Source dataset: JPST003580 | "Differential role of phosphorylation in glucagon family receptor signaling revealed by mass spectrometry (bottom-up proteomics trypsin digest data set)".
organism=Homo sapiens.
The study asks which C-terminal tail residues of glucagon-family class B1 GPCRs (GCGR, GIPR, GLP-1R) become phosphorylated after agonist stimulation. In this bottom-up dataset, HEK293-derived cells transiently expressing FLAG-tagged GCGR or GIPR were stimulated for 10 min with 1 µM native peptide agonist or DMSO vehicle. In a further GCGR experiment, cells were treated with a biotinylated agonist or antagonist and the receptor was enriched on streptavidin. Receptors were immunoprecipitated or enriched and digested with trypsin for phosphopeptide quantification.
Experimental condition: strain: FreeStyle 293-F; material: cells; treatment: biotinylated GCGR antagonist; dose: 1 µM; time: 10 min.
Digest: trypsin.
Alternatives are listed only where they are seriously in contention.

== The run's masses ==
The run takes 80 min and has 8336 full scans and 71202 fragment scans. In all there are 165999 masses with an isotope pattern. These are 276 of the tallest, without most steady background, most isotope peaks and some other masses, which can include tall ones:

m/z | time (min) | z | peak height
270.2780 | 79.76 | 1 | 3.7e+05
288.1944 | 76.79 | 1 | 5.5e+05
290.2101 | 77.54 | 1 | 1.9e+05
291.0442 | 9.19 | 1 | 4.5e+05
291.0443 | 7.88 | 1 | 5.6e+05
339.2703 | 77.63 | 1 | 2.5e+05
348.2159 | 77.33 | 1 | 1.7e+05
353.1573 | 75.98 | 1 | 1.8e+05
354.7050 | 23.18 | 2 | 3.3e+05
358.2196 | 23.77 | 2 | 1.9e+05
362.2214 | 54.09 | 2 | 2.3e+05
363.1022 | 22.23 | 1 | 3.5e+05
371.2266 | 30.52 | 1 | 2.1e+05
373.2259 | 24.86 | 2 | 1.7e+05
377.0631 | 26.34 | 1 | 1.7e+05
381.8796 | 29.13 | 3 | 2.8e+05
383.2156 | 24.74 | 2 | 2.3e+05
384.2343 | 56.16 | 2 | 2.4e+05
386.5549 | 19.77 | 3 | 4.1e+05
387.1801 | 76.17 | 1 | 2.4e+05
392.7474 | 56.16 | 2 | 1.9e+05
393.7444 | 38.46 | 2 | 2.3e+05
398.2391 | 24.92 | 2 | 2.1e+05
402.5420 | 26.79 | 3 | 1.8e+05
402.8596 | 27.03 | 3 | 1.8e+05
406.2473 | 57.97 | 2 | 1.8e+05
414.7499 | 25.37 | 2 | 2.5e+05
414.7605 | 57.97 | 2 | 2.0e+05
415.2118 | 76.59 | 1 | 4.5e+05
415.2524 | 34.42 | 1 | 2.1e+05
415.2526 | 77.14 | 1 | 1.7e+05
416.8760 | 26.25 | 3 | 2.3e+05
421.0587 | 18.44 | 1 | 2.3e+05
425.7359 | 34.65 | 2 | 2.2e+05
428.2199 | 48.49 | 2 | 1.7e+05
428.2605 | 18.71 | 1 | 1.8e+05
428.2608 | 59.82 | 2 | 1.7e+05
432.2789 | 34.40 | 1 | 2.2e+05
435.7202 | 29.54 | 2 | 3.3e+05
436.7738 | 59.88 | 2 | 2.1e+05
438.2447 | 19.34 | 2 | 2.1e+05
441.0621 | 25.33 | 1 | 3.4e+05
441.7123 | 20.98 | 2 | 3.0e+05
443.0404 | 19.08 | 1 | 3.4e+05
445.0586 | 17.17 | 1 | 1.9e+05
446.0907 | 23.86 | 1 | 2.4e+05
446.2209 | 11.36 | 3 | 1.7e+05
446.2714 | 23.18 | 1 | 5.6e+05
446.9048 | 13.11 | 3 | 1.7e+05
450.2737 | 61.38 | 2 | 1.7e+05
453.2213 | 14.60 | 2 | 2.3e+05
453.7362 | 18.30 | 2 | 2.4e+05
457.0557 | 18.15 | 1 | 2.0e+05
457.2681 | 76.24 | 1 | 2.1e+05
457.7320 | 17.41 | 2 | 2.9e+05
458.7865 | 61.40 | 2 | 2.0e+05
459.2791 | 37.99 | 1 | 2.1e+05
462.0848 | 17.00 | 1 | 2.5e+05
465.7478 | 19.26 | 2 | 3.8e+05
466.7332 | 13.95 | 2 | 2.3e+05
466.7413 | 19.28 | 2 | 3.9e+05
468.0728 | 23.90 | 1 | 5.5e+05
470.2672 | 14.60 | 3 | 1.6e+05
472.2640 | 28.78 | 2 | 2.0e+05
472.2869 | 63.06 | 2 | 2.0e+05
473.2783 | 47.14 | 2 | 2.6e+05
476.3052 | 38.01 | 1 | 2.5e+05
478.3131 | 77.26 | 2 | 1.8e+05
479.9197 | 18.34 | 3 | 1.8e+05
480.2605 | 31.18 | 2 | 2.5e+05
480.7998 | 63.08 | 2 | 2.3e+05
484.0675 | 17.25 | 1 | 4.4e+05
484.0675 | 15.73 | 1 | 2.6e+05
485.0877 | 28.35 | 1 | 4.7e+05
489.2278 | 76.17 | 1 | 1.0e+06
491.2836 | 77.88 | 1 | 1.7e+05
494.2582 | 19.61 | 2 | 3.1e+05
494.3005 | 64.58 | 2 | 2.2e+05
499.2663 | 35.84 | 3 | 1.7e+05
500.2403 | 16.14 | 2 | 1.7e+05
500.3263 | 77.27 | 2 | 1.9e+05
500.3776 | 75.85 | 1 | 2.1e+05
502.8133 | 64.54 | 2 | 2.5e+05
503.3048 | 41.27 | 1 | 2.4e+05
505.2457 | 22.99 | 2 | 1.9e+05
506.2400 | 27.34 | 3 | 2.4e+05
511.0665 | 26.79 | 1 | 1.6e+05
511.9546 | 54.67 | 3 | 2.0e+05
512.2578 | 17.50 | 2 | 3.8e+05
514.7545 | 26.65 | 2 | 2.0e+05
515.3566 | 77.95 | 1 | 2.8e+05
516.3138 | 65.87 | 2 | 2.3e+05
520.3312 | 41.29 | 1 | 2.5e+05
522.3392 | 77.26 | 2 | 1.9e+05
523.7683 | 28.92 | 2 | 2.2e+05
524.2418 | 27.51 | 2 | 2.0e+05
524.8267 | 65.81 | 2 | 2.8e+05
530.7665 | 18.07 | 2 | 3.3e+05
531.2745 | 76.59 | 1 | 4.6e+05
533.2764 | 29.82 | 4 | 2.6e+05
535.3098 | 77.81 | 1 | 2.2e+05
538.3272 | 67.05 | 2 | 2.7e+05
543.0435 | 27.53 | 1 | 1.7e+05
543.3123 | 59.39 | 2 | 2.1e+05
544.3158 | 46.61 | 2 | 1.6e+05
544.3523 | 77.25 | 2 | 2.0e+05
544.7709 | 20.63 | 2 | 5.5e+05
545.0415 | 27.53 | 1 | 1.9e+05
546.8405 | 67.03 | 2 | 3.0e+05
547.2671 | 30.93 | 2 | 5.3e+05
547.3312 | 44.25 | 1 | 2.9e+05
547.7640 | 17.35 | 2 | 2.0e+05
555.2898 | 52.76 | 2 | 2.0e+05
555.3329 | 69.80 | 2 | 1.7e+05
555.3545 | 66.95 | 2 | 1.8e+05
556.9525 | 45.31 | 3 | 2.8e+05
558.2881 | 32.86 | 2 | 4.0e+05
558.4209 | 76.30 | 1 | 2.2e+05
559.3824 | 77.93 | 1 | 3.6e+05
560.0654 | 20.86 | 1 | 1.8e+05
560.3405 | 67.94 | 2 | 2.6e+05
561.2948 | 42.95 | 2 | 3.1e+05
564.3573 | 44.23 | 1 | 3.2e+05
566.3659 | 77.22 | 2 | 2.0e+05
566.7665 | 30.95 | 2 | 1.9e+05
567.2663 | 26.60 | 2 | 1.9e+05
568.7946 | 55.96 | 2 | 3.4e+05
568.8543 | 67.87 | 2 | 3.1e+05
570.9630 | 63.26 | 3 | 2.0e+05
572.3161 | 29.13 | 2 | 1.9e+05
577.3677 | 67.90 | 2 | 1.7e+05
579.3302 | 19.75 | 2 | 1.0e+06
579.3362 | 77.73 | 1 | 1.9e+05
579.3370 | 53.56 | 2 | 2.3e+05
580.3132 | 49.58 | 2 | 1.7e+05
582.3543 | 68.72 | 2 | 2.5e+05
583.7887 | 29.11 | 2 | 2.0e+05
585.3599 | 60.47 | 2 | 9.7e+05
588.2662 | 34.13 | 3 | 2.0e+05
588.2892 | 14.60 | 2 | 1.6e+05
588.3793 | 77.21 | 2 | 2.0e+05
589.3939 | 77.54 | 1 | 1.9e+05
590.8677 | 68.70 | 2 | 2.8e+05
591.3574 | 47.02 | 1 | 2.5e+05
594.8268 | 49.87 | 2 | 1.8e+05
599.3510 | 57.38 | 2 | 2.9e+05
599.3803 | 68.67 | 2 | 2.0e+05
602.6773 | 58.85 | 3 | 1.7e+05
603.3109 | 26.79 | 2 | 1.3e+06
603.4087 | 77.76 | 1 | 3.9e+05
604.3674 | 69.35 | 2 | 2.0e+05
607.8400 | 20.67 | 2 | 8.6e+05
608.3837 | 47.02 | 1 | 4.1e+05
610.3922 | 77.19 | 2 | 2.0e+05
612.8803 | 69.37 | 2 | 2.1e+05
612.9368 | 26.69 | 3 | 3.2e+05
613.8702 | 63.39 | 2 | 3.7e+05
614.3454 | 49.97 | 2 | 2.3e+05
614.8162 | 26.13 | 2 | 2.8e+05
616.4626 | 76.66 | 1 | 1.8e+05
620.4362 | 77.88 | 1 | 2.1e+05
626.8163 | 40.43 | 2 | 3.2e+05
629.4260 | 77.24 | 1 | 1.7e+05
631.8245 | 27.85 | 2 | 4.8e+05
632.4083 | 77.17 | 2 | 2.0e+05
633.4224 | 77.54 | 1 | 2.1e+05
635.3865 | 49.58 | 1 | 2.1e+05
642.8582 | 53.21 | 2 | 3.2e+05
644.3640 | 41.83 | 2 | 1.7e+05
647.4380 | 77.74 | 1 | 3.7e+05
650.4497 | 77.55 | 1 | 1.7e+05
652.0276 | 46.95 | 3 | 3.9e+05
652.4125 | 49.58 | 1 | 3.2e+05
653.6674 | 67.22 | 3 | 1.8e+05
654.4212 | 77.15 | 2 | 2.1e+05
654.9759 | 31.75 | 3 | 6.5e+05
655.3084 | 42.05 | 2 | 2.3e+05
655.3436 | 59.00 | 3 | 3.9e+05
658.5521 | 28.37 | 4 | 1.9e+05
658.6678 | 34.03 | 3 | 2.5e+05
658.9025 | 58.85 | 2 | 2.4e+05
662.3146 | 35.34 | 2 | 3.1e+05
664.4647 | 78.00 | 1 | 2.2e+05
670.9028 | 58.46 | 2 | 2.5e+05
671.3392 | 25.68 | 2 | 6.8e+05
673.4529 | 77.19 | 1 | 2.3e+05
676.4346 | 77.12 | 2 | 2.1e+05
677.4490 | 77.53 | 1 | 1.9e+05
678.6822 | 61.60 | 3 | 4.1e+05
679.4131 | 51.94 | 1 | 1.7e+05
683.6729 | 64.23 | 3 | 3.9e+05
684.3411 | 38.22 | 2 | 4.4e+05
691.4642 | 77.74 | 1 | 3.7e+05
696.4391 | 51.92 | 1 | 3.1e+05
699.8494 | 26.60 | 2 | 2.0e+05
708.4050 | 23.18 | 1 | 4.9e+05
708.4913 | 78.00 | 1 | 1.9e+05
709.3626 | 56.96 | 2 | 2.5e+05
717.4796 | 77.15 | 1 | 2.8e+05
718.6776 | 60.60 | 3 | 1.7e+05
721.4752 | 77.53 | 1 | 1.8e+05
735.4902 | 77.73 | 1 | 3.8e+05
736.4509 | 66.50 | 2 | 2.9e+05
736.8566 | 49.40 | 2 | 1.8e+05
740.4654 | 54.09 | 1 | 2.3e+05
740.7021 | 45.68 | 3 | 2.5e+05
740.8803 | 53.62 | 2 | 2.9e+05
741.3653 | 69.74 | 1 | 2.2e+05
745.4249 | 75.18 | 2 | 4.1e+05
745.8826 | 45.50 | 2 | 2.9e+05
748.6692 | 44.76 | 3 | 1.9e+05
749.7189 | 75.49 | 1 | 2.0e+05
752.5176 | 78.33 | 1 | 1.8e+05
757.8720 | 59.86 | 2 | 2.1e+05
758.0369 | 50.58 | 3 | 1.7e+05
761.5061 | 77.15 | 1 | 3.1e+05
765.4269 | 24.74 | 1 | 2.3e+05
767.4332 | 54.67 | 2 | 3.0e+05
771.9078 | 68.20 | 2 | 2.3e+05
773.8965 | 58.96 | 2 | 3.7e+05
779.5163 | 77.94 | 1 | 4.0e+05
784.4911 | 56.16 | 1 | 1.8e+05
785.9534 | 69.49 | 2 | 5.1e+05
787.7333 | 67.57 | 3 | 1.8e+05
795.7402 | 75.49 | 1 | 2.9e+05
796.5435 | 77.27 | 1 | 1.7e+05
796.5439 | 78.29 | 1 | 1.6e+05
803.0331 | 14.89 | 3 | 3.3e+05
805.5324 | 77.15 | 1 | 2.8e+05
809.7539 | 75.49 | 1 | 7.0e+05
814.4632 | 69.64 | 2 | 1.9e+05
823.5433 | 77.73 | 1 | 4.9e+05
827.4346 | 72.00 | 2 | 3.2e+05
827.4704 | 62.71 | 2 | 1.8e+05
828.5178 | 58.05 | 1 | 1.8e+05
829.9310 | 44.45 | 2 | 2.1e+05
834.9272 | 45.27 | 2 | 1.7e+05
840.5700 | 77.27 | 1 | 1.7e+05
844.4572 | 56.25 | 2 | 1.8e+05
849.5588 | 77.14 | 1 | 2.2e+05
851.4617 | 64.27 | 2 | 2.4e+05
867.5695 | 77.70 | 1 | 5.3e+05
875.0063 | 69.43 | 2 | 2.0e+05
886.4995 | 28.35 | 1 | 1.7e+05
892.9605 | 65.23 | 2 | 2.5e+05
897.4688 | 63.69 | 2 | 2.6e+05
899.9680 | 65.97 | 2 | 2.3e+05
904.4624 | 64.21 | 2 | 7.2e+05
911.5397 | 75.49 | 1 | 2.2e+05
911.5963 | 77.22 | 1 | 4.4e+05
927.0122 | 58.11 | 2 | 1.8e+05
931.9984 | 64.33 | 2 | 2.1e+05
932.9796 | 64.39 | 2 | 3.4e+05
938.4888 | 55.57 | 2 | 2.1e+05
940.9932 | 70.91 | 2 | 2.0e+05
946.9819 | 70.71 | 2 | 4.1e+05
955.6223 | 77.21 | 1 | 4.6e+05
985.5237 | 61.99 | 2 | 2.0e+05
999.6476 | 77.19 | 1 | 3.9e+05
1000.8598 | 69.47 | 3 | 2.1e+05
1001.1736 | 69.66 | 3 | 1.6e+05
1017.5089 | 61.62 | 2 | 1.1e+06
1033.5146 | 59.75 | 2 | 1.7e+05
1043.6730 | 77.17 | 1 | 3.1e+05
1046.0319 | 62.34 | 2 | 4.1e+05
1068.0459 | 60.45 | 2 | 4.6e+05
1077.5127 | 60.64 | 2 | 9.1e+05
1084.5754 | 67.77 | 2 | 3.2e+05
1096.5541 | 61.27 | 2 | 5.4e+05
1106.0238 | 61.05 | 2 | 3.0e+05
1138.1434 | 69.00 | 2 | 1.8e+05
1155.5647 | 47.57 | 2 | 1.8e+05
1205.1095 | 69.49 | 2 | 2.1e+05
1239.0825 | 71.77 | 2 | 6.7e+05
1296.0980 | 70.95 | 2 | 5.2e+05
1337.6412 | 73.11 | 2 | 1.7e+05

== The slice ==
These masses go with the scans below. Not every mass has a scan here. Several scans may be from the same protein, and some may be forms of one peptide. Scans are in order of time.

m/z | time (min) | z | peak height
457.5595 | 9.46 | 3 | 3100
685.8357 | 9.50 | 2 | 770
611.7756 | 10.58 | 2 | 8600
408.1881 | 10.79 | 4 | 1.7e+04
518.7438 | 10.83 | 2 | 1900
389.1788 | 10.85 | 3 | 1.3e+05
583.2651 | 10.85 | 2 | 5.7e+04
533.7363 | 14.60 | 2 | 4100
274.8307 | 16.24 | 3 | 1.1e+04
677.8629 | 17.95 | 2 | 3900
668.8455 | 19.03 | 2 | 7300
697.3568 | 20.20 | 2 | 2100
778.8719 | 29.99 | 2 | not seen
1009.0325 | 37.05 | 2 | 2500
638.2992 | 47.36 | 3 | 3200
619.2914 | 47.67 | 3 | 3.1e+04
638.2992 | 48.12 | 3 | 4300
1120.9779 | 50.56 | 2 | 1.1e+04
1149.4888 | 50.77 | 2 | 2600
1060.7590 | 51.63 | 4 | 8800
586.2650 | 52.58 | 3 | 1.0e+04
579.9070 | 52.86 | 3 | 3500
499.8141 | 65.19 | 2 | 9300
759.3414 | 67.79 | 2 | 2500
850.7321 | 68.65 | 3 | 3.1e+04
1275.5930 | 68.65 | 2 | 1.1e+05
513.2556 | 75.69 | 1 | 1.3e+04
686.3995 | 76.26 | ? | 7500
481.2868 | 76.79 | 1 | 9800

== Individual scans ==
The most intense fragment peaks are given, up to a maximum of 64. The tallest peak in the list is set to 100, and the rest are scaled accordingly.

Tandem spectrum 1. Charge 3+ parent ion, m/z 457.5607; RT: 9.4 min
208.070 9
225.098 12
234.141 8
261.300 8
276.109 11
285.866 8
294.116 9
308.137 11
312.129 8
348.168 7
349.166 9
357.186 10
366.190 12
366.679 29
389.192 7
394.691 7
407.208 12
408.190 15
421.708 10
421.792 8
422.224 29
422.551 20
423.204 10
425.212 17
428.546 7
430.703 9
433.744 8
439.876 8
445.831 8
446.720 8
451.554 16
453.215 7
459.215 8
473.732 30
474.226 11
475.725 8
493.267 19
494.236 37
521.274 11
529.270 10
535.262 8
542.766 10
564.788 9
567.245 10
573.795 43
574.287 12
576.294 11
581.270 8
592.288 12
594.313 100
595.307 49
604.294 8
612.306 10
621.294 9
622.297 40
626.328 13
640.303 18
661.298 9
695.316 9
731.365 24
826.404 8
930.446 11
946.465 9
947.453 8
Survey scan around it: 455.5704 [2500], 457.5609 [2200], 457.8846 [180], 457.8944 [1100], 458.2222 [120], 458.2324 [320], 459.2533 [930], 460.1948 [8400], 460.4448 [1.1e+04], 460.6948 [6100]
Possible identities: {"SHSLSQHTATSSK": "99%"}
Protein: Nuclear pore complex protein Nup153 (NUP153, P49790)
Fragment ions:
225.098 b2
234.141 y2
294.116 b3-18
312.129 b3
357.186 y7-18^2+
366.190 y7^2+
389.192 b7^2+
407.208 b4-18
421.708 y8-17^2+
422.224 y4
425.212 b4
428.546 y12^3+
430.703 b8-18^2+
451.554 p-18^3+
473.732 y9^2+
493.267 y5
494.236 b5-18
521.274 y10-18^2+
564.788 y11-18^2+
573.795 y11^2+
576.294 y6-18
594.313 y6
612.306 a6
622.297 b6-18
640.303 b6
731.365 y7
946.465 y9

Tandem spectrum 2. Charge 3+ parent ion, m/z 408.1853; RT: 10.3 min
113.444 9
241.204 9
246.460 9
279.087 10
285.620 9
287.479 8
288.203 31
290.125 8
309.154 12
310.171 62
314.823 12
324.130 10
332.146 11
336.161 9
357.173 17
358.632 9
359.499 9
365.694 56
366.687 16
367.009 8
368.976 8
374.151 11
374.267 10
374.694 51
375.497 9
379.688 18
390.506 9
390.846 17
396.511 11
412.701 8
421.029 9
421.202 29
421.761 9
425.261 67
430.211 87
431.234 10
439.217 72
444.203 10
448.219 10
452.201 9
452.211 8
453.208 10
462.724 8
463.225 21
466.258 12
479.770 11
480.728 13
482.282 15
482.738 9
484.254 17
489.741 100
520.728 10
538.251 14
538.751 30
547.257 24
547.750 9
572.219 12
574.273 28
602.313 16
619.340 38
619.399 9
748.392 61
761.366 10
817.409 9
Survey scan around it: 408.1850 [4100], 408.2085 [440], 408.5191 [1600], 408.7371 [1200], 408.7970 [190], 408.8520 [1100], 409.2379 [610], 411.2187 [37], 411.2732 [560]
Possible identities: {"EDTEEH(cam)HLR": "55%", "EDTEEHH(cam)LR": "20%"}
The site of the modification is ambiguous.
Protein: Heterogeneous nuclear ribonucleoprotein A1 (HNRNPA1, P09651) (or a close relative), if the peptide is right
Fragment ions for the leading candidate:
288.203 y2
310.171 y4^2+
324.130 EH(cam) internal
332.146 H(cam)H internal
365.694 y5-18^2+
374.694 y5^2+
425.261 y3
430.211 y6-18^2+
439.217 y6^2+
480.728 y7-18^2+
489.741 y7^2+
538.251 y8-18^2+
538.751 y8-17^2+
547.257 y8^2+
574.273 EH(cam)HL internal
602.313 y4-17
619.340 y4
748.392 y5

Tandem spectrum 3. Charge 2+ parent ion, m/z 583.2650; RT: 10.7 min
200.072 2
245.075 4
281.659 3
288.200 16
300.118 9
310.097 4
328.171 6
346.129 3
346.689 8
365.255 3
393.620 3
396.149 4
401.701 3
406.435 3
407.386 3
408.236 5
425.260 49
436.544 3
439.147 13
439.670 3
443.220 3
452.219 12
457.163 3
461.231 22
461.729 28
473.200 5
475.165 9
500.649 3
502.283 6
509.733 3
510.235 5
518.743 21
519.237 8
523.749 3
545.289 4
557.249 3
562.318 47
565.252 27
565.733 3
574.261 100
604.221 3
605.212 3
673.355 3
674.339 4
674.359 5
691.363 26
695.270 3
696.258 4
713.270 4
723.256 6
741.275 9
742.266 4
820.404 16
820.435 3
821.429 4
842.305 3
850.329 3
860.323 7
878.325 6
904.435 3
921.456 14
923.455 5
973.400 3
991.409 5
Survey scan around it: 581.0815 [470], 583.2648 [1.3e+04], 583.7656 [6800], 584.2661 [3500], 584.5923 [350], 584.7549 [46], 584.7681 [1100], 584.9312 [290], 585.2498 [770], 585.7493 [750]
Possible identities: {"EDTEEHHLR": "99%"}
Protein: Heterogeneous nuclear ribonucleoprotein A1 (HNRNPA1, P09651) (or a close relative)
Fragment ions:
245.075 b2
281.659 y4^2+
288.200 y2
346.129 b3
396.149 EEH internal
401.701 y6-18^2+
408.236 y3-17
425.260 y3
439.670 b7^2+
452.219 y7-18^2+
457.163 b4-18
461.231 y7^2+
475.165 b4
509.733 y8-18^2+
510.235 y8-17^2+
518.743 y8^2+
545.289 y4-17
562.318 y4
574.261 p-18^2+
604.221 b5
673.355 y5-18
674.339 y5-17
691.363 y5
713.270 a6
723.256 b6-18
741.275 b6
820.404 y6
850.329 a7
860.323 b7-18
878.325 b7
904.435 y7-17
921.456 y7
973.400 b8-18
991.409 b8

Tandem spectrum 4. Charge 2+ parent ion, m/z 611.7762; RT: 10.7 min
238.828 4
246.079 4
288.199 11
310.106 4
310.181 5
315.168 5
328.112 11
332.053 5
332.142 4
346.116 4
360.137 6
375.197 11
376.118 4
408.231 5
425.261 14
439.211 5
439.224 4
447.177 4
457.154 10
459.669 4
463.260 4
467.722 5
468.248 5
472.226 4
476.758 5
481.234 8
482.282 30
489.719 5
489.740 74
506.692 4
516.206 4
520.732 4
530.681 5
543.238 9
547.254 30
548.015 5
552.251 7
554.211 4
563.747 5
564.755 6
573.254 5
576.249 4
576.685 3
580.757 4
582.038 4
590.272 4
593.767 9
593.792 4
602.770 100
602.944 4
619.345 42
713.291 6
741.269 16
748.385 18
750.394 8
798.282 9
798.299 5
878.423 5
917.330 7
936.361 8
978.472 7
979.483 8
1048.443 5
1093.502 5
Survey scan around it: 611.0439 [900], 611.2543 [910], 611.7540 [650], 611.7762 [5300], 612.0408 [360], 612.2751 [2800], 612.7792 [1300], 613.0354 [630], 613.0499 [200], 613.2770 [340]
Possible identities: {"EDTEEHH(cam)LR": "45%", "EDTEEH(cam)HLR": "30%"}
The site of the modification is ambiguous.
Protein: Heterogeneous nuclear ribonucleoprotein A1 (HNRNPA1, P09651) (or a close relative), if the peptide is right
Fragment ions for the leading candidate:
288.199 y2
328.112 b3-18
360.137 TEE internal
439.211 y6^2+
457.154 b4-18
481.234 y7-17^2+
482.282 y3
489.740 y7^2+
547.254 y8^2+
602.770 p-18^2+
619.345 y4
741.269 b6
748.385 y5
917.330 b7-18
978.472 y7
979.483 y7 M+1
1048.443 b8
1093.502 y8

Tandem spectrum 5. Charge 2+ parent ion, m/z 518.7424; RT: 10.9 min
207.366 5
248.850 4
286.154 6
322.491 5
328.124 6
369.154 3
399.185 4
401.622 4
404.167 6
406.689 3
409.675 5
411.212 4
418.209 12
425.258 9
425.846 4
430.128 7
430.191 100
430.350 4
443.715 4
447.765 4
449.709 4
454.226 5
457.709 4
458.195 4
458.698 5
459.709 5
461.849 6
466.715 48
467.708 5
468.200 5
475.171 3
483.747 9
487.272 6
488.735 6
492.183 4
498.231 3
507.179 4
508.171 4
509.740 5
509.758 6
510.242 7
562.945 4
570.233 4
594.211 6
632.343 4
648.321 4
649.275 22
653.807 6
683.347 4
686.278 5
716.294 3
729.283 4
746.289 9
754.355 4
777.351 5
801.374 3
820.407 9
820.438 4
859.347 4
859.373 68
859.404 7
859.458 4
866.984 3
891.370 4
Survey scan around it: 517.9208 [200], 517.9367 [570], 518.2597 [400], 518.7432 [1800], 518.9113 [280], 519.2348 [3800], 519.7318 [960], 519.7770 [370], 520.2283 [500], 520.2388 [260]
Possible identities: no reliable match

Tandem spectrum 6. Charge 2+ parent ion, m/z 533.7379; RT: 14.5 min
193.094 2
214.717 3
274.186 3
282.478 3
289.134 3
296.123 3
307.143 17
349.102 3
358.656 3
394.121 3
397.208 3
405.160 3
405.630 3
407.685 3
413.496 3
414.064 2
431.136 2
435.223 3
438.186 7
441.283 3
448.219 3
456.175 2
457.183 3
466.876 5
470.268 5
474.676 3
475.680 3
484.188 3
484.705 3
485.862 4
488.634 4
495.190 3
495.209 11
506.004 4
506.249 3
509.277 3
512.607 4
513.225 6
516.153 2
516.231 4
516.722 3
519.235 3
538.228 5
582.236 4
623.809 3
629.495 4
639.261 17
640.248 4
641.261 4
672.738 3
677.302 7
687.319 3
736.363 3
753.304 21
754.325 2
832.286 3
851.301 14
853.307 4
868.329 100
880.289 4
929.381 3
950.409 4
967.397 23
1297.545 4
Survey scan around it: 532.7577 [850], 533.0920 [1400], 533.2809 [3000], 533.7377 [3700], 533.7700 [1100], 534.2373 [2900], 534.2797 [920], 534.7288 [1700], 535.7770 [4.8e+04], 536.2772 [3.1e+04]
Possible identities: {"VVDNGSGMC(cam)K": "99%"}
Protein: Actin, cytoplasmic 1 (ACTB, P60709) (or a close relative)
Fragment ions:
289.134 y2-18
307.143 y2
349.102 GMC(cam) internal
438.186 y3
495.209 y4
582.236 y5
639.261 y6
753.304 y7
851.301 y8-17
868.329 y8
967.397 y9

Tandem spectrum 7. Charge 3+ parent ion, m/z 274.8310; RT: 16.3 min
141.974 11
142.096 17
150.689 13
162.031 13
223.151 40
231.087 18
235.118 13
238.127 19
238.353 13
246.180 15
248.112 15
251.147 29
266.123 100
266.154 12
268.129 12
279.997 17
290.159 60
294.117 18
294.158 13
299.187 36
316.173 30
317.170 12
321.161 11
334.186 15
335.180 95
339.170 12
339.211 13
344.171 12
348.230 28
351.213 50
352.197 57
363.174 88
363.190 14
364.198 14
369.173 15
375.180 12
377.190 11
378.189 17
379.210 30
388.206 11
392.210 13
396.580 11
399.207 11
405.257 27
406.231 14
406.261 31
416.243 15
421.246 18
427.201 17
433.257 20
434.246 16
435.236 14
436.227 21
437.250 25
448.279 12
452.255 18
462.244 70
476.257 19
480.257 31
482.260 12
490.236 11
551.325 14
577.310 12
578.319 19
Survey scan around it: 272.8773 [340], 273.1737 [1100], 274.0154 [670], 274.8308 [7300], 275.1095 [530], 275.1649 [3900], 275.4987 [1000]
Possible identities: no confident match

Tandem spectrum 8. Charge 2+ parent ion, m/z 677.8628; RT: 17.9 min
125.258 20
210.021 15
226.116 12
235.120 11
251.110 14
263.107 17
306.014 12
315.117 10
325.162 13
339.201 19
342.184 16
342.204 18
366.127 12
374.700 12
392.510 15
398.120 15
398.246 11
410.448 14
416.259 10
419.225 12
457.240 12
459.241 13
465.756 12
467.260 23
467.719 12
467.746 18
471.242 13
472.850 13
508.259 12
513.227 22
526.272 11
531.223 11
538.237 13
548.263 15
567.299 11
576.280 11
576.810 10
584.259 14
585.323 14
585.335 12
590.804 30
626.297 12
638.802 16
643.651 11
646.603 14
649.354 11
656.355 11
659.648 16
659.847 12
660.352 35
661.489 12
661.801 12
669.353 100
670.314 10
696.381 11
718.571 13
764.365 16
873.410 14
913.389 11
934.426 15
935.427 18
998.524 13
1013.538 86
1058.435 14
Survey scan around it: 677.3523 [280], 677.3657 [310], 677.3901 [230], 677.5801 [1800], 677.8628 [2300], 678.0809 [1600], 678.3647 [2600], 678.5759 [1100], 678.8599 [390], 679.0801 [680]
Possible identities: {"(cam)-QRPQATAEQIR": "90%"}
Protein: Ubiquitin-associated protein 2-like (UBAP2L, Q14157)
Fragment ions:
325.162 b2-17
342.184 b2
398.246 y3-18
416.259 y3
567.299 b4
576.810 y10-17^2+
585.323 y10^2+
590.804 b10^2+
669.353 p-17^2+
1013.538 y9

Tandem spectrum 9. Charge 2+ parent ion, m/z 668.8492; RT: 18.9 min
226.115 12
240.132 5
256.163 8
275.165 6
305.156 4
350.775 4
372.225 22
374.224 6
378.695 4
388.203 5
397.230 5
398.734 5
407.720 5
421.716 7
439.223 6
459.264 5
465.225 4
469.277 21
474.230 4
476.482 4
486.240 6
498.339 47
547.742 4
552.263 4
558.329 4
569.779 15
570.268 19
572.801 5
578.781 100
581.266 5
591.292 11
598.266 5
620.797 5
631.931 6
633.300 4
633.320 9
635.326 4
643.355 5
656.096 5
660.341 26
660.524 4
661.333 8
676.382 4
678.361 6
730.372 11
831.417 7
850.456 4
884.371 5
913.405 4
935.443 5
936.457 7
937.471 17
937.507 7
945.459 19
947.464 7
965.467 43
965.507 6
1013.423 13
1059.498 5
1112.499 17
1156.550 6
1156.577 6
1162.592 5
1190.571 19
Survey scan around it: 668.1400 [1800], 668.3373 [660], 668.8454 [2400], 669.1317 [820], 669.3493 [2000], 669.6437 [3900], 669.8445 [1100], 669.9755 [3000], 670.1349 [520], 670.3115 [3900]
Possible identities: {"RYPSSISSSPQK": "90%"}
Protein: Ubiquitin-associated protein 2-like (UBAP2L, Q14157)
Fragment ions:
372.225 y3
459.264 y4
474.230 b9-18^2+
486.240 b4-18
591.292 b5
633.320 y6
660.341 p-17^2+
937.471 a9
947.464 b9-18
965.467 b9
1162.592 y11-18
1190.571 b11

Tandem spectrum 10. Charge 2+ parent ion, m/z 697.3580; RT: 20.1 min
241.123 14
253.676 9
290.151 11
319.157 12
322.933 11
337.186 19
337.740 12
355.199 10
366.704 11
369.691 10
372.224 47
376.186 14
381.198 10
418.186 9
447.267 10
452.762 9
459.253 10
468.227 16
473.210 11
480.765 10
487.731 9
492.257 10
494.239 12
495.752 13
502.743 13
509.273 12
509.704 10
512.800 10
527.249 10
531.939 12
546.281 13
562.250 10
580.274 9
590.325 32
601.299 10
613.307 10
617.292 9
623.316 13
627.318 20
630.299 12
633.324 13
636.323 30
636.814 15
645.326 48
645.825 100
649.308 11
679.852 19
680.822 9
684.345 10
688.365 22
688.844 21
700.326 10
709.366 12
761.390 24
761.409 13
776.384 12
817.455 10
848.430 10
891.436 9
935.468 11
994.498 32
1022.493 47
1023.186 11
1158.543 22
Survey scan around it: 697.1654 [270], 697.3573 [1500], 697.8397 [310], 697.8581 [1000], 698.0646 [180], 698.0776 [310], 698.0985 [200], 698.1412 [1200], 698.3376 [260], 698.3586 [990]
Possible identities: {"(cam)-RYPSSISSSPQK": "30%"}
Protein: Ubiquitin-associated protein 2-like (UBAP2L, Q14157), if the peptide is right
Fragment ions:
355.199 y3-17
372.224 y3
381.198 b6^2+
459.253 y4
468.227 b8^2+
502.743 b9-18^2+
509.273 y10^2+
546.281 y5
630.299 b5-18
633.324 y6
688.365 p-18^2+
688.844 p-17^2+
761.390 b6
848.430 b7
935.468 b8
994.498 a9
1022.493 b9

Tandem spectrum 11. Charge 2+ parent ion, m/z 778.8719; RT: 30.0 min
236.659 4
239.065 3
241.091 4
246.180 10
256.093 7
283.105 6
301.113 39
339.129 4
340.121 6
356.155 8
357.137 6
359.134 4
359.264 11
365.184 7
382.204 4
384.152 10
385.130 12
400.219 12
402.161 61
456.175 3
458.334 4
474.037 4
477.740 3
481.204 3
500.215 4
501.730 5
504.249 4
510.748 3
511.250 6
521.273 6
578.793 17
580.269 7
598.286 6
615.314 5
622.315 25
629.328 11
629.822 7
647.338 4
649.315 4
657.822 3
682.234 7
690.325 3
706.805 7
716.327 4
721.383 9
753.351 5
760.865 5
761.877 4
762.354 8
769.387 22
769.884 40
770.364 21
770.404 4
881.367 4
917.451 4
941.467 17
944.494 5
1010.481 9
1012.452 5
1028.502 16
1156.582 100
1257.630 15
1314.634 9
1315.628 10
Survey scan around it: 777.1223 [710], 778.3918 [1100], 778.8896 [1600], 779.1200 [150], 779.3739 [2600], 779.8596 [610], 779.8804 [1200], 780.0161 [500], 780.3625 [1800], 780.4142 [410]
Possible identities: {"QLSAQSYGVTSSTAR picked at isotope +1": "85%"}
Protein: Nuclear pore complex protein Nup153 (NUP153, P49790)
Fragment ions:
382.204 b4-18
400.219 b4
504.249 y5-17
511.250 b5-17
521.273 y5
578.793 y11^2+
598.286 b6-17
615.314 b6
622.315 y6
649.315 y13-17^2+
657.822 y13^2+
721.383 y7
769.387 p-18^2+
769.884 p-17^2+
917.451 b9-17
941.467 y9
1010.481 y10-18
1028.502 y10
1156.582 y11
1314.634 y13
1315.628 y13 M+1

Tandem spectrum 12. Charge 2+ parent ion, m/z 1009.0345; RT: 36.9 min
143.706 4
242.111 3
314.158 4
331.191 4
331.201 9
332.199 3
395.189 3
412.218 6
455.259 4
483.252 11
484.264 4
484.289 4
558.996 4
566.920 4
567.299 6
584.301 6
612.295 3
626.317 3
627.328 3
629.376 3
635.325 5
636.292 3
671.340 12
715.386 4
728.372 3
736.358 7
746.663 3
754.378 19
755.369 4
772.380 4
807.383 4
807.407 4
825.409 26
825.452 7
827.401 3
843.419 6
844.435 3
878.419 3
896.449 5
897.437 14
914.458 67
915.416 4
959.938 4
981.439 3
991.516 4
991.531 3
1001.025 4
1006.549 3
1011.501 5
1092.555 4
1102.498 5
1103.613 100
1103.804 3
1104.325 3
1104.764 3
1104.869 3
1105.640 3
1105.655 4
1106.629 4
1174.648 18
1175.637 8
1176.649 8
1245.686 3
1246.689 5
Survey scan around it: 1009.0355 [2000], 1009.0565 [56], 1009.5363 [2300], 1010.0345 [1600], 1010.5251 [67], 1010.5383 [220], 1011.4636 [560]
Possible identities: {"(cam)-SPAVATSTAAPPPPSSPLPSK": "75%"}
Protein: Ubiquitin-associated protein 2-like (UBAP2L, Q14157), if the peptide is right
Fragment ions:
242.111 b2
331.201 y3
412.218 b4
455.259 a5
483.252 b5
584.301 b6
671.340 b7
715.386 y7
754.378 b8-18
772.380 b8
825.409 b9-18
843.419 b9
844.435 y18-17^2+
896.449 b10-18
914.458 b10
1006.549 y10
1011.501 b11
1103.613 y11
1174.648 y12
1245.686 y13
1246.689 y13 M+1

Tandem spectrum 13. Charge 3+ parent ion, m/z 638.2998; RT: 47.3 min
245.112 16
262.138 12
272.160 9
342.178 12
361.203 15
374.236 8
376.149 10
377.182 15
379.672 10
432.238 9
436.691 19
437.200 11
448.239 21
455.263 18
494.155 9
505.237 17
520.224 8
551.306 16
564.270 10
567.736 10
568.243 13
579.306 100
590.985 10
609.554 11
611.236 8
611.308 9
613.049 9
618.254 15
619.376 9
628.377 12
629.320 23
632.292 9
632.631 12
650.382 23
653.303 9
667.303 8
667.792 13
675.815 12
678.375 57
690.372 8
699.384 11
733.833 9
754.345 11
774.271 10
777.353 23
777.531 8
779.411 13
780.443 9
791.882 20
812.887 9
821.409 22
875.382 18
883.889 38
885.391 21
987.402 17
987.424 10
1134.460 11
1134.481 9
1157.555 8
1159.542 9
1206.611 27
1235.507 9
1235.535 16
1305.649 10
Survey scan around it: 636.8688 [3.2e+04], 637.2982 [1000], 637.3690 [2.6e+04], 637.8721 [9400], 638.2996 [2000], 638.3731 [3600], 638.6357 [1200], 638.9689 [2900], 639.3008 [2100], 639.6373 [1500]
Possible identities: {"RGFAFVTFDDH(cam)DSVDK": "55%", "RGFAFVTFDD(cam)HDSVDK": "15%"}
The site of the modification is ambiguous.
Protein: Heterogeneous nuclear ribonucleoprotein A1 (HNRNPA1, P09651) (or a close relative), if the peptide is right
Fragment ions for the leading candidate:
245.112 y2-17
262.138 y2
361.203 b3
432.238 b4
436.691 y7^2+
448.239 y4
551.306 a5
567.736 y9^2+
568.243 y9^2+ M+1
579.306 b5
618.254 y10^2+
632.292 p-18^3+
632.631 p-17^3+
667.303 b11-17^2+
667.792 y11^2+
675.815 b11^2+
678.375 b6
779.411 b7
875.382 b15-17^2+
883.889 b15^2+
987.402 y8
1134.460 y9
1235.507 y10

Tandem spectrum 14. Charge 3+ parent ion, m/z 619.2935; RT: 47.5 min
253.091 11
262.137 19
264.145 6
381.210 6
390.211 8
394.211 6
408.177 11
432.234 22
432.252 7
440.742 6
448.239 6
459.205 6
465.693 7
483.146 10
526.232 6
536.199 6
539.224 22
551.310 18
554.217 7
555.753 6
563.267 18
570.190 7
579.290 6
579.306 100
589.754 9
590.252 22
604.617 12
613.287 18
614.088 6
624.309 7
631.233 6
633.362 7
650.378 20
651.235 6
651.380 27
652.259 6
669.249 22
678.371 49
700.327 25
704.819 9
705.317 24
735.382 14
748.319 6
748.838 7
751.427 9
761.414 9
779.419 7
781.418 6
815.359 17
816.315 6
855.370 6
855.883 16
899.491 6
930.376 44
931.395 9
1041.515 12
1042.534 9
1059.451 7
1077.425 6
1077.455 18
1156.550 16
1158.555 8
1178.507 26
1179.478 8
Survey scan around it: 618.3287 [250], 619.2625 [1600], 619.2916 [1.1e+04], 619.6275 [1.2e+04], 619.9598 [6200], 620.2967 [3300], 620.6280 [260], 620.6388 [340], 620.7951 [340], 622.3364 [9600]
Possible identities: {"RGFAFVTFDDHDSVDK": "99%"}
Protein: Heterogeneous nuclear ribonucleoprotein A1 (HNRNPA1, P09651) (or a close relative)
Fragment ions:
253.091 DH internal
262.137 y2
381.210 b7-18^2+
390.211 b7^2+
408.177 y7^2+
432.234 b4
448.239 y4
465.693 y8^2+
483.146 DDHD internal
539.224 y9^2+
551.310 a5
563.267 y5
579.306 b5
589.754 y10^2+
613.287 p-18^3+
650.378 a6
678.371 b6
700.327 y6
704.819 b12^2+
748.319 b13^2+
751.427 a7
761.414 b7-18
779.419 b7
815.359 y7
855.370 b15^2+
930.376 y8
1041.515 b9
1059.451 y9-18
1077.455 y9
1156.550 b10
1178.507 y10

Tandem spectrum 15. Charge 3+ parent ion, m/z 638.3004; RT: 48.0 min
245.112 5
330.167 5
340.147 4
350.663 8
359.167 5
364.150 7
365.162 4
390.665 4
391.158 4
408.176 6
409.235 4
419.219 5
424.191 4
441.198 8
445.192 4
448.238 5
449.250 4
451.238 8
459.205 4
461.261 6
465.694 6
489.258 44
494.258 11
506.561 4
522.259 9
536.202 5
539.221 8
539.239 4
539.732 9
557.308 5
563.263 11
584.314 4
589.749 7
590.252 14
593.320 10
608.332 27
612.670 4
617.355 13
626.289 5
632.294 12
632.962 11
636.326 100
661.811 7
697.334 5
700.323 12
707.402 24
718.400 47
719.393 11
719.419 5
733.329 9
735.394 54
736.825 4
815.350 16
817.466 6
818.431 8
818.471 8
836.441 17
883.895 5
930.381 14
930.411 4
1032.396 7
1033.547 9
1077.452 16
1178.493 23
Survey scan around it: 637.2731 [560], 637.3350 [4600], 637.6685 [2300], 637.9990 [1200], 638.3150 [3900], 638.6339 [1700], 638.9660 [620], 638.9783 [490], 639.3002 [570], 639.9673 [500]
Against scan 14, this peptide measures about 57.02 Da heavier. The peaks in common include scan 14's y7, y7^2+, y8, y8^2+, y9, y9^2+, y10 and y10^2+. Shifted by that mass, divided by the ion's charge: that scan's b4 to 489.258, b5 to 636.326, b6 to 735.394, b7 to 836.441, b12^2+ to 733.329.
Possible identities: {"(cam)-RGFAFVTFDDHDSVDK": "65%"}
Protein: Heterogeneous nuclear ribonucleoprotein A1 (HNRNPA1, P09651) (or a close relative), if the peptide is right
Fragment ions:
245.112 y2-17
350.663 y6^2+
364.150 TFD internal
408.176 y7^2+
448.238 y4
461.261 a4
465.694 y8^2+
489.258 b4
539.221 y9^2+
563.263 y5
589.749 y10^2+
608.332 a5
632.294 p-18^3+
636.326 b5
700.323 y6
707.402 a6
733.329 b12^2+
735.394 b6
815.350 y7
818.431 b7-18
836.441 b7
883.895 b15^2+
930.381 y8
1077.452 y9
1178.493 y10

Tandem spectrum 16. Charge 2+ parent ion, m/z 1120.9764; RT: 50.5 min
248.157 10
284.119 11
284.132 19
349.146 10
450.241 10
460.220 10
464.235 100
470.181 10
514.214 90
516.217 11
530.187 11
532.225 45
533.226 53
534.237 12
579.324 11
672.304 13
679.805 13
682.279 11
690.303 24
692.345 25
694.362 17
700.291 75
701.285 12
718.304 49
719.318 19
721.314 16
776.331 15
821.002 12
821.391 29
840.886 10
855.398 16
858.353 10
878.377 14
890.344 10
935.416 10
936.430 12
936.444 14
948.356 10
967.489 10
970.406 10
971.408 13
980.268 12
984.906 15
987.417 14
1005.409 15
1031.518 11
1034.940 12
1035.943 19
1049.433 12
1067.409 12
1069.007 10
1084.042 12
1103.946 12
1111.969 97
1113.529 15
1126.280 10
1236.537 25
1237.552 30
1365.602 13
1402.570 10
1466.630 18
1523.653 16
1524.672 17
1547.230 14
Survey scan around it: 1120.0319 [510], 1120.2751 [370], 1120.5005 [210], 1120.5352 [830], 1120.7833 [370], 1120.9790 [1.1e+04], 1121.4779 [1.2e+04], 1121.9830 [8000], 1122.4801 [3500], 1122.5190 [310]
Possible identities: {"TATEEWGTEDWNEDLSETK": "99%"}
Protein: Ubiquitin-associated protein 2-like (UBAP2L, Q14157)
Fragment ions:
248.157 y2
464.235 y4
514.214 b5-18
532.225 b5
692.345 y6
700.291 b6-18
718.304 b6
821.391 y7
858.353 b8-18
935.416 y8
987.417 b9-18
1005.409 b9
1034.940 y17^2+
1111.969 p-18^2+
1236.537 y10
1365.602 y11
1402.570 b12-18
1466.630 y12
1523.653 y13

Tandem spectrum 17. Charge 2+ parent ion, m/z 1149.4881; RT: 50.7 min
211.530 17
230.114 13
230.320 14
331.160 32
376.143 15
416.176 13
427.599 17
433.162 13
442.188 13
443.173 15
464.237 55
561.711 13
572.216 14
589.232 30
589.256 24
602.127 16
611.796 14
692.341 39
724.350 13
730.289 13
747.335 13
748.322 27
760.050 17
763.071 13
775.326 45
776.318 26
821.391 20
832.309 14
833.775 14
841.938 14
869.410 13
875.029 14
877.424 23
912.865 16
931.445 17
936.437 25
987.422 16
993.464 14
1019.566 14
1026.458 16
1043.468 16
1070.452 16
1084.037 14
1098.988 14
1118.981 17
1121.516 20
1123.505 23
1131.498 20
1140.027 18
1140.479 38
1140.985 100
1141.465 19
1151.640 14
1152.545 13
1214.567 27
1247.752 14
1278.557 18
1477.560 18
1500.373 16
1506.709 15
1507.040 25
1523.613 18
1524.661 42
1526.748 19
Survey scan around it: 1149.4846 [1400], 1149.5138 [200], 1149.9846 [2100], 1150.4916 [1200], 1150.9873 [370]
Relative to scan 16, this peptide measures about 57.02 Da heavier. The peaks in common include that scan's y4, y6 and y7. Shifted by that mass: scan 16's b5 to 589.256, b6 to 775.326.
Possible identities: {"(cam)-TATEEWGTEDWNEDLSETK": "85%"}
Protein: Ubiquitin-associated protein 2-like (UBAP2L, Q14157)
Fragment ions:
230.114 b2
331.160 b3
442.188 b4-18
464.237 y4
589.256 b5
692.341 y6
747.335 a6
775.326 b6
821.391 y7
1070.452 y18^2+
1121.516 y9
1140.479 p-18^2+
1140.985 p-17^2+
1477.560 b12

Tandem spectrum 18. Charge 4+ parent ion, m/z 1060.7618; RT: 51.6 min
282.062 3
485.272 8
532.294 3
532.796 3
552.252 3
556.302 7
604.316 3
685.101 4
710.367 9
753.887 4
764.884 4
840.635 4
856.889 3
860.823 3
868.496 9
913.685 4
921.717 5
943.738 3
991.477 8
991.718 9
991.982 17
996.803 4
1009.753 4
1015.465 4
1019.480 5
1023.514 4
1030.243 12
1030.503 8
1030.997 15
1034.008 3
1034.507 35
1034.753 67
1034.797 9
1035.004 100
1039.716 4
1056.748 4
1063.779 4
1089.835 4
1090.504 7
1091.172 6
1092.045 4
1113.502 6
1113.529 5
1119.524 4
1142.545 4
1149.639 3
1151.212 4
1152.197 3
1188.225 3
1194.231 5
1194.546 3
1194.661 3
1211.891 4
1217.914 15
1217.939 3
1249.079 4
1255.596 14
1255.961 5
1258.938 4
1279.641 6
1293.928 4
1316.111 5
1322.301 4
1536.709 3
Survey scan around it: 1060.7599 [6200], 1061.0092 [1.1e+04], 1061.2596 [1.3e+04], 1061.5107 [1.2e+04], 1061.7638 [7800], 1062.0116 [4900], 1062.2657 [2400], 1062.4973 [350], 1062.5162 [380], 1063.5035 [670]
Possible identities: {"TAQALAQLAAQHSQSGSTTTSSWDMGSTTQSPSLVQYD(cam)LK": "15%", "TAQALAQLAAQHSQSGSTTTSSWDM(cam)GSTTQSPSLVQYDLK": "10%", "TAQALAQLAAQHSQSGSTTTSSWD(cam)MGSTTQSPSLVQYDLK": "10%"}
The site of the modification is ambiguous.
Protein: Ubiquitin-associated protein 2-like (UBAP2L, Q14157), if the peptide is right
Fragment ions for the leading candidate:
485.272 b5
556.302 b6
710.367 b14^2+
753.887 b15^2+
868.496 b9
1194.546 y21^2+

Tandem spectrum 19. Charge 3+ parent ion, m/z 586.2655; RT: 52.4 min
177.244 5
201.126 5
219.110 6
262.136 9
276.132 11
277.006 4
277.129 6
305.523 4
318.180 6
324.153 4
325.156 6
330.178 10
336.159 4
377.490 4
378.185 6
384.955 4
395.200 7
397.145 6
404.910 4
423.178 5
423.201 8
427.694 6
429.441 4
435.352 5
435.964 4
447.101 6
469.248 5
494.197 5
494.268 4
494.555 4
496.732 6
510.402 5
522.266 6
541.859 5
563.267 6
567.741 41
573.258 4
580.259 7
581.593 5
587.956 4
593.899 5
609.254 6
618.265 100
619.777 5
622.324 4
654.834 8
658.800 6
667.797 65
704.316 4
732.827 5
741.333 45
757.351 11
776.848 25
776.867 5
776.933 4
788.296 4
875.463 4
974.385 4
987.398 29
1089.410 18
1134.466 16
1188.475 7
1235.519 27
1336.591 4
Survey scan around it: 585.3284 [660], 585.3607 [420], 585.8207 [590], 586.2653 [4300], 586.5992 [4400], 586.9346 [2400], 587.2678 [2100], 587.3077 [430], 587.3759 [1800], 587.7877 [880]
Possible identities: {"GFAFVTFDDH(cam)DSVDK": "85%"}
Protein: Heterogeneous nuclear ribonucleoprotein A1 (HNRNPA1, P09651) (or a close relative)
Fragment ions:
262.136 y2
276.132 b3
318.180 AFV internal
397.145 H(cam)DS internal
423.201 b4
427.694 y7-18^2+
494.197 y8^2+
494.555 y12^3+
522.266 b5
563.267 y5
567.741 y9^2+
580.259 p-18^3+
609.254 y10-18^2+
618.265 y10^2+
658.800 y11-18^2+
667.797 y11^2+
732.827 y12-17^2+
741.333 y12^2+
757.351 y6
776.848 y13^2+
987.398 y8
1134.466 y9
1235.519 y10

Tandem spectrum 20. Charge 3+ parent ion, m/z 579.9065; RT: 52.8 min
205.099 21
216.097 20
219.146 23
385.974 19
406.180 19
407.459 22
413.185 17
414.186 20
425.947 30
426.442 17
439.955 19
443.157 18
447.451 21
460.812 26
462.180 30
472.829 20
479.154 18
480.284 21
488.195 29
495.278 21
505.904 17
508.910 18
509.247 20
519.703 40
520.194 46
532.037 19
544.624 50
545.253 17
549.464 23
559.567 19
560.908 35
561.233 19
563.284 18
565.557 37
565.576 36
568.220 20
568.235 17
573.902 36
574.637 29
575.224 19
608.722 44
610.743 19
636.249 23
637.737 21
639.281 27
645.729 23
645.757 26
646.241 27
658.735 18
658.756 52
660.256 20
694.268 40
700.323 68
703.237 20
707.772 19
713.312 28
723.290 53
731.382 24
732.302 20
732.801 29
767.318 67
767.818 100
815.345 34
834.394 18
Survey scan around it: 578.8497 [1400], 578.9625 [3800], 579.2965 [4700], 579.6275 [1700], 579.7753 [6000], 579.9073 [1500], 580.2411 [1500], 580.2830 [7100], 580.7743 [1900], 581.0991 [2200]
Possible identities: {"GFAFVTFDDHDSVDK plus a calcium ion in place of two protons (+37.947 Da), site not determined": "40%"}
Protein: Heterogeneous nuclear ribonucleoprotein A1 (HNRNPA1, P09651) (or a close relative), if the peptide is right
Fragment ions:
205.099 b2
488.195 y12^3+
545.253 y5-18
573.902 p-18^3+
608.722 y10^2+
645.729 b11^2+
700.323 y6
723.290 y12-17^2+
767.318 y13^2+
767.818 y13^2+ M+1
815.345 y7

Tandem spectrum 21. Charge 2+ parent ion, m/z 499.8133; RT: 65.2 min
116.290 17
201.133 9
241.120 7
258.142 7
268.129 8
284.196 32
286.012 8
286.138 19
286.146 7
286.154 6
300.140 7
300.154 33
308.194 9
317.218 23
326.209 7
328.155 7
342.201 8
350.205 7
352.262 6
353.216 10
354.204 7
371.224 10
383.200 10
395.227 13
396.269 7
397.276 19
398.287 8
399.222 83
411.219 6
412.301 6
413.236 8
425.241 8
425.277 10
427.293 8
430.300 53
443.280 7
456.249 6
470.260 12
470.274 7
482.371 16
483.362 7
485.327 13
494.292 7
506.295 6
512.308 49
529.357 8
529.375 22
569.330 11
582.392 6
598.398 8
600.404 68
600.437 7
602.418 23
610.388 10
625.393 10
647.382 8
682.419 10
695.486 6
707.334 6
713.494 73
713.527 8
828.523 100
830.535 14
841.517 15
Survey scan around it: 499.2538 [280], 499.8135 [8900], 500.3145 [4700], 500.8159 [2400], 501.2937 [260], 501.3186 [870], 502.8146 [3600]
Possible identities: {"(cam)-IDLAVLLGK": "75%"}
Protein: Ubiquitin-associated protein 2-like (UBAP2L, Q14157), if the peptide is right
Fragment ions:
258.142 a2
268.129 b2-18
284.196 LAV internal
286.138 b2
300.154 DLA internal
317.218 y3
371.224 a3
399.222 b3
430.300 y4
470.260 b4
529.375 y5
569.330 b5
600.404 y6
682.419 b6
713.494 y7
828.523 y8

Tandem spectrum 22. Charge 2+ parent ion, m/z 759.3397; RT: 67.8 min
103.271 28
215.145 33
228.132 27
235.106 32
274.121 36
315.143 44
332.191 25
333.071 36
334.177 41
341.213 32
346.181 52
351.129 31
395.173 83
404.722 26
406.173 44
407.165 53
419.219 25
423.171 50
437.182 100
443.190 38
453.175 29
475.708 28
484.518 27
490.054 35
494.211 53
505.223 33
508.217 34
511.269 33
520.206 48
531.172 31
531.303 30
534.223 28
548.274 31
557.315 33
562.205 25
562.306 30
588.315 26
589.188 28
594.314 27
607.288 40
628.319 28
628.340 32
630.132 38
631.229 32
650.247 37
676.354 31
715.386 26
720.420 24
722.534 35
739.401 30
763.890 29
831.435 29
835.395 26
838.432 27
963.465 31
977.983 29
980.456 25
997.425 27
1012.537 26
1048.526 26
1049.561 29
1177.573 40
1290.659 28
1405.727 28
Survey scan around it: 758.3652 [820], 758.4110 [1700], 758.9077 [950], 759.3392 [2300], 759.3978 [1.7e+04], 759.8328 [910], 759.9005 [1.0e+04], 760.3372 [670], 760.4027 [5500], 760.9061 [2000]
Possible identities: {"LC(cam)YVALDFEQEM": "70%"}
Protein: Actin, cytoplasmic 1 (ACTB, P60709) (or a close relative), if the peptide is right
Fragment ions:
274.121 b2
437.182 b3
607.288 b5
835.395 b7

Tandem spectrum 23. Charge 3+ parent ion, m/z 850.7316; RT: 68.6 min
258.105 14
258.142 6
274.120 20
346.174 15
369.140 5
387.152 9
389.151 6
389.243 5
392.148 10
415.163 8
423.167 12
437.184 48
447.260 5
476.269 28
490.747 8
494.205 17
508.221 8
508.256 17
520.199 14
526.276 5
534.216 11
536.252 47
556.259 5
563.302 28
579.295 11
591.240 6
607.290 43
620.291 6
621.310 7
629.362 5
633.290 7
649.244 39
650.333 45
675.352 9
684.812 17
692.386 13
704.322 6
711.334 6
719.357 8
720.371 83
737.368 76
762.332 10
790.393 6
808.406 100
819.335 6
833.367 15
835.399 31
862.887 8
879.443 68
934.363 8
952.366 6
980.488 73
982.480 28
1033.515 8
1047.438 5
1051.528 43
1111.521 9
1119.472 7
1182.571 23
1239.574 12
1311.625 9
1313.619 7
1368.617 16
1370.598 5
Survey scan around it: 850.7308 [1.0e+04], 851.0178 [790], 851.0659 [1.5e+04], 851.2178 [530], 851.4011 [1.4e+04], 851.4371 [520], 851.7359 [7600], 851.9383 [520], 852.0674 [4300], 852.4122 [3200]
Possible identities: {"LC(cam)YVALDFEQEMATAASSSSLEK": "99%"}
Protein: Actin, cytoplasmic 1 (ACTB, P60709) (or a close relative)
Fragment ions:
258.142 y2-18
274.120 b2
369.140 EQE-18 internal
387.152 EQE internal
389.151 QEM internal
389.243 y3
392.148 DFE internal
423.167 C(cam)YV internal
437.184 b3
447.260 YVAL internal
476.269 y4
490.747 y10^2+
494.205 C(cam)YVA internal
508.256 a4
526.276 y11^2+
534.216 FEQE internal
536.252 b4
563.302 y5
579.295 a5
607.290 b5
650.333 y6
711.334 y14-18^2+
719.357 y7-18
720.371 b6
737.368 y7
790.393 y8-18
808.406 y8
835.399 b7
879.443 y9
980.488 y10
982.480 b8
1033.515 y11-18
1051.528 y11
1111.521 b9
1182.571 y12
1239.574 b10
1311.625 y13
1368.617 b11

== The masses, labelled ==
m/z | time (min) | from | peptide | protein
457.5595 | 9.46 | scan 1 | SHSLSQHTATSSK | NUP153
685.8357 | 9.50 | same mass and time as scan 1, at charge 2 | SHSLSQHTATSSK | NUP153
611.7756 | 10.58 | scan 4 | EDTEEHH(cam)LR (only a guess) | HNRNPA1 (or a close relative), if the peptide is right
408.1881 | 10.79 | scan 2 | EDTEEH(cam)HLR (uncertain) | HNRNPA1 (or a close relative), if the peptide is right
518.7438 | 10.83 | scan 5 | no label | -
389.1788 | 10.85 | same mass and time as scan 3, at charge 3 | EDTEEHHLR | HNRNPA1 (or a close relative)
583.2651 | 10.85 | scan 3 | EDTEEHHLR | HNRNPA1 (or a close relative)
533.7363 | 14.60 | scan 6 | VVDNGSGMC(cam)K | ACTB (or a close relative)
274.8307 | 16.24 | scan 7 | no label | -
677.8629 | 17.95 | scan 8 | (cam)-QRPQATAEQIR | UBAP2L
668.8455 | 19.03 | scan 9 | RYPSSISSSPQK | UBAP2L
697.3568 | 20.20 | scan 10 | (cam)-RYPSSISSSPQK (only a guess) | UBAP2L, if the peptide is right
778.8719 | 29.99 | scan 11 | QLSAQSYGVTSSTAR picked at isotope +1 | NUP153
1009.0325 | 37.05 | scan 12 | (cam)-SPAVATSTAAPPPPSSPLPSK (uncertain) | UBAP2L, if the peptide is right
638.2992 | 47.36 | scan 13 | RGFAFVTFDDH(cam)DSVDK (uncertain) | HNRNPA1 (or a close relative), if the peptide is right
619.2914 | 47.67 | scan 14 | RGFAFVTFDDHDSVDK | HNRNPA1 (or a close relative)
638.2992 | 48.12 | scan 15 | (cam)-RGFAFVTFDDHDSVDK (uncertain) | HNRNPA1 (or a close relative), if the peptide is right
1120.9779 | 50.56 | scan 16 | TATEEWGTEDWNEDLSETK | UBAP2L
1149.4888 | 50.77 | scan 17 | (cam)-TATEEWGTEDWNEDLSETK | UBAP2L
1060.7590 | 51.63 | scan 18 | TAQALAQLAAQHSQSGSTTTSSWDMGSTTQSPSLVQYD(cam)LK (only a guess) | UBAP2L, if the peptide is right
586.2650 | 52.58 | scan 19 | GFAFVTFDDH(cam)DSVDK | HNRNPA1 (or a close relative)
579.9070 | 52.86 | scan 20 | GFAFVTFDDHDSVDK with a calcium ion in place of two protons (+37.947 Da); the site is not settled (only a guess) | HNRNPA1 (or a close relative), if the peptide is right
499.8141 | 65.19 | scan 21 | (cam)-IDLAVLLGK (uncertain) | UBAP2L, if the peptide is right
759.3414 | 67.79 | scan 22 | LC(cam)YVALDFEQEM (uncertain) | ACTB (or a close relative), if the peptide is right
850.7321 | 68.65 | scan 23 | LC(cam)YVALDFEQEMATAASSSSLEK | ACTB (or a close relative)
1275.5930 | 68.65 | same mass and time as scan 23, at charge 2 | LC(cam)YVALDFEQEMATAASSSSLEK | ACTB (or a close relative)
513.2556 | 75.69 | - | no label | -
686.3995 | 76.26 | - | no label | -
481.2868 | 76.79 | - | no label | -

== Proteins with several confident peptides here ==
- Scans 1 and 11: 2 peptides of Nuclear pore complex protein Nup153 (NUP153, P49790). These scans cover residues 215-227 and 295-309 of its 1475 residues.
- Scans 3, 14 and 19: 3 peptides of Heterogeneous nuclear ribonucleoprotein A1 (HNRNPA1, P09651). These scans cover residues 114-122 and 146-161 of its 372 residues. Each could also come from a close relative. Scans 2, 4, 13, 15 and 20 may belong here too.
- Scans 6 and 23: 2 peptides of Actin, cytoplasmic 1 (ACTB, P60709). These scans cover residues 9-18 and 216-238 of its 375 residues. Each could also come from a close relative. Scan 22 may belong here too.
- Scans 8, 9, 16 and 17: 3 peptides of Ubiquitin-associated protein 2-like (UBAP2L, Q14157). These scans cover residues 27-37, 239-257 and 601-612 of its 1087 residues. Scans 10, 12, 18 and 21 may belong here too.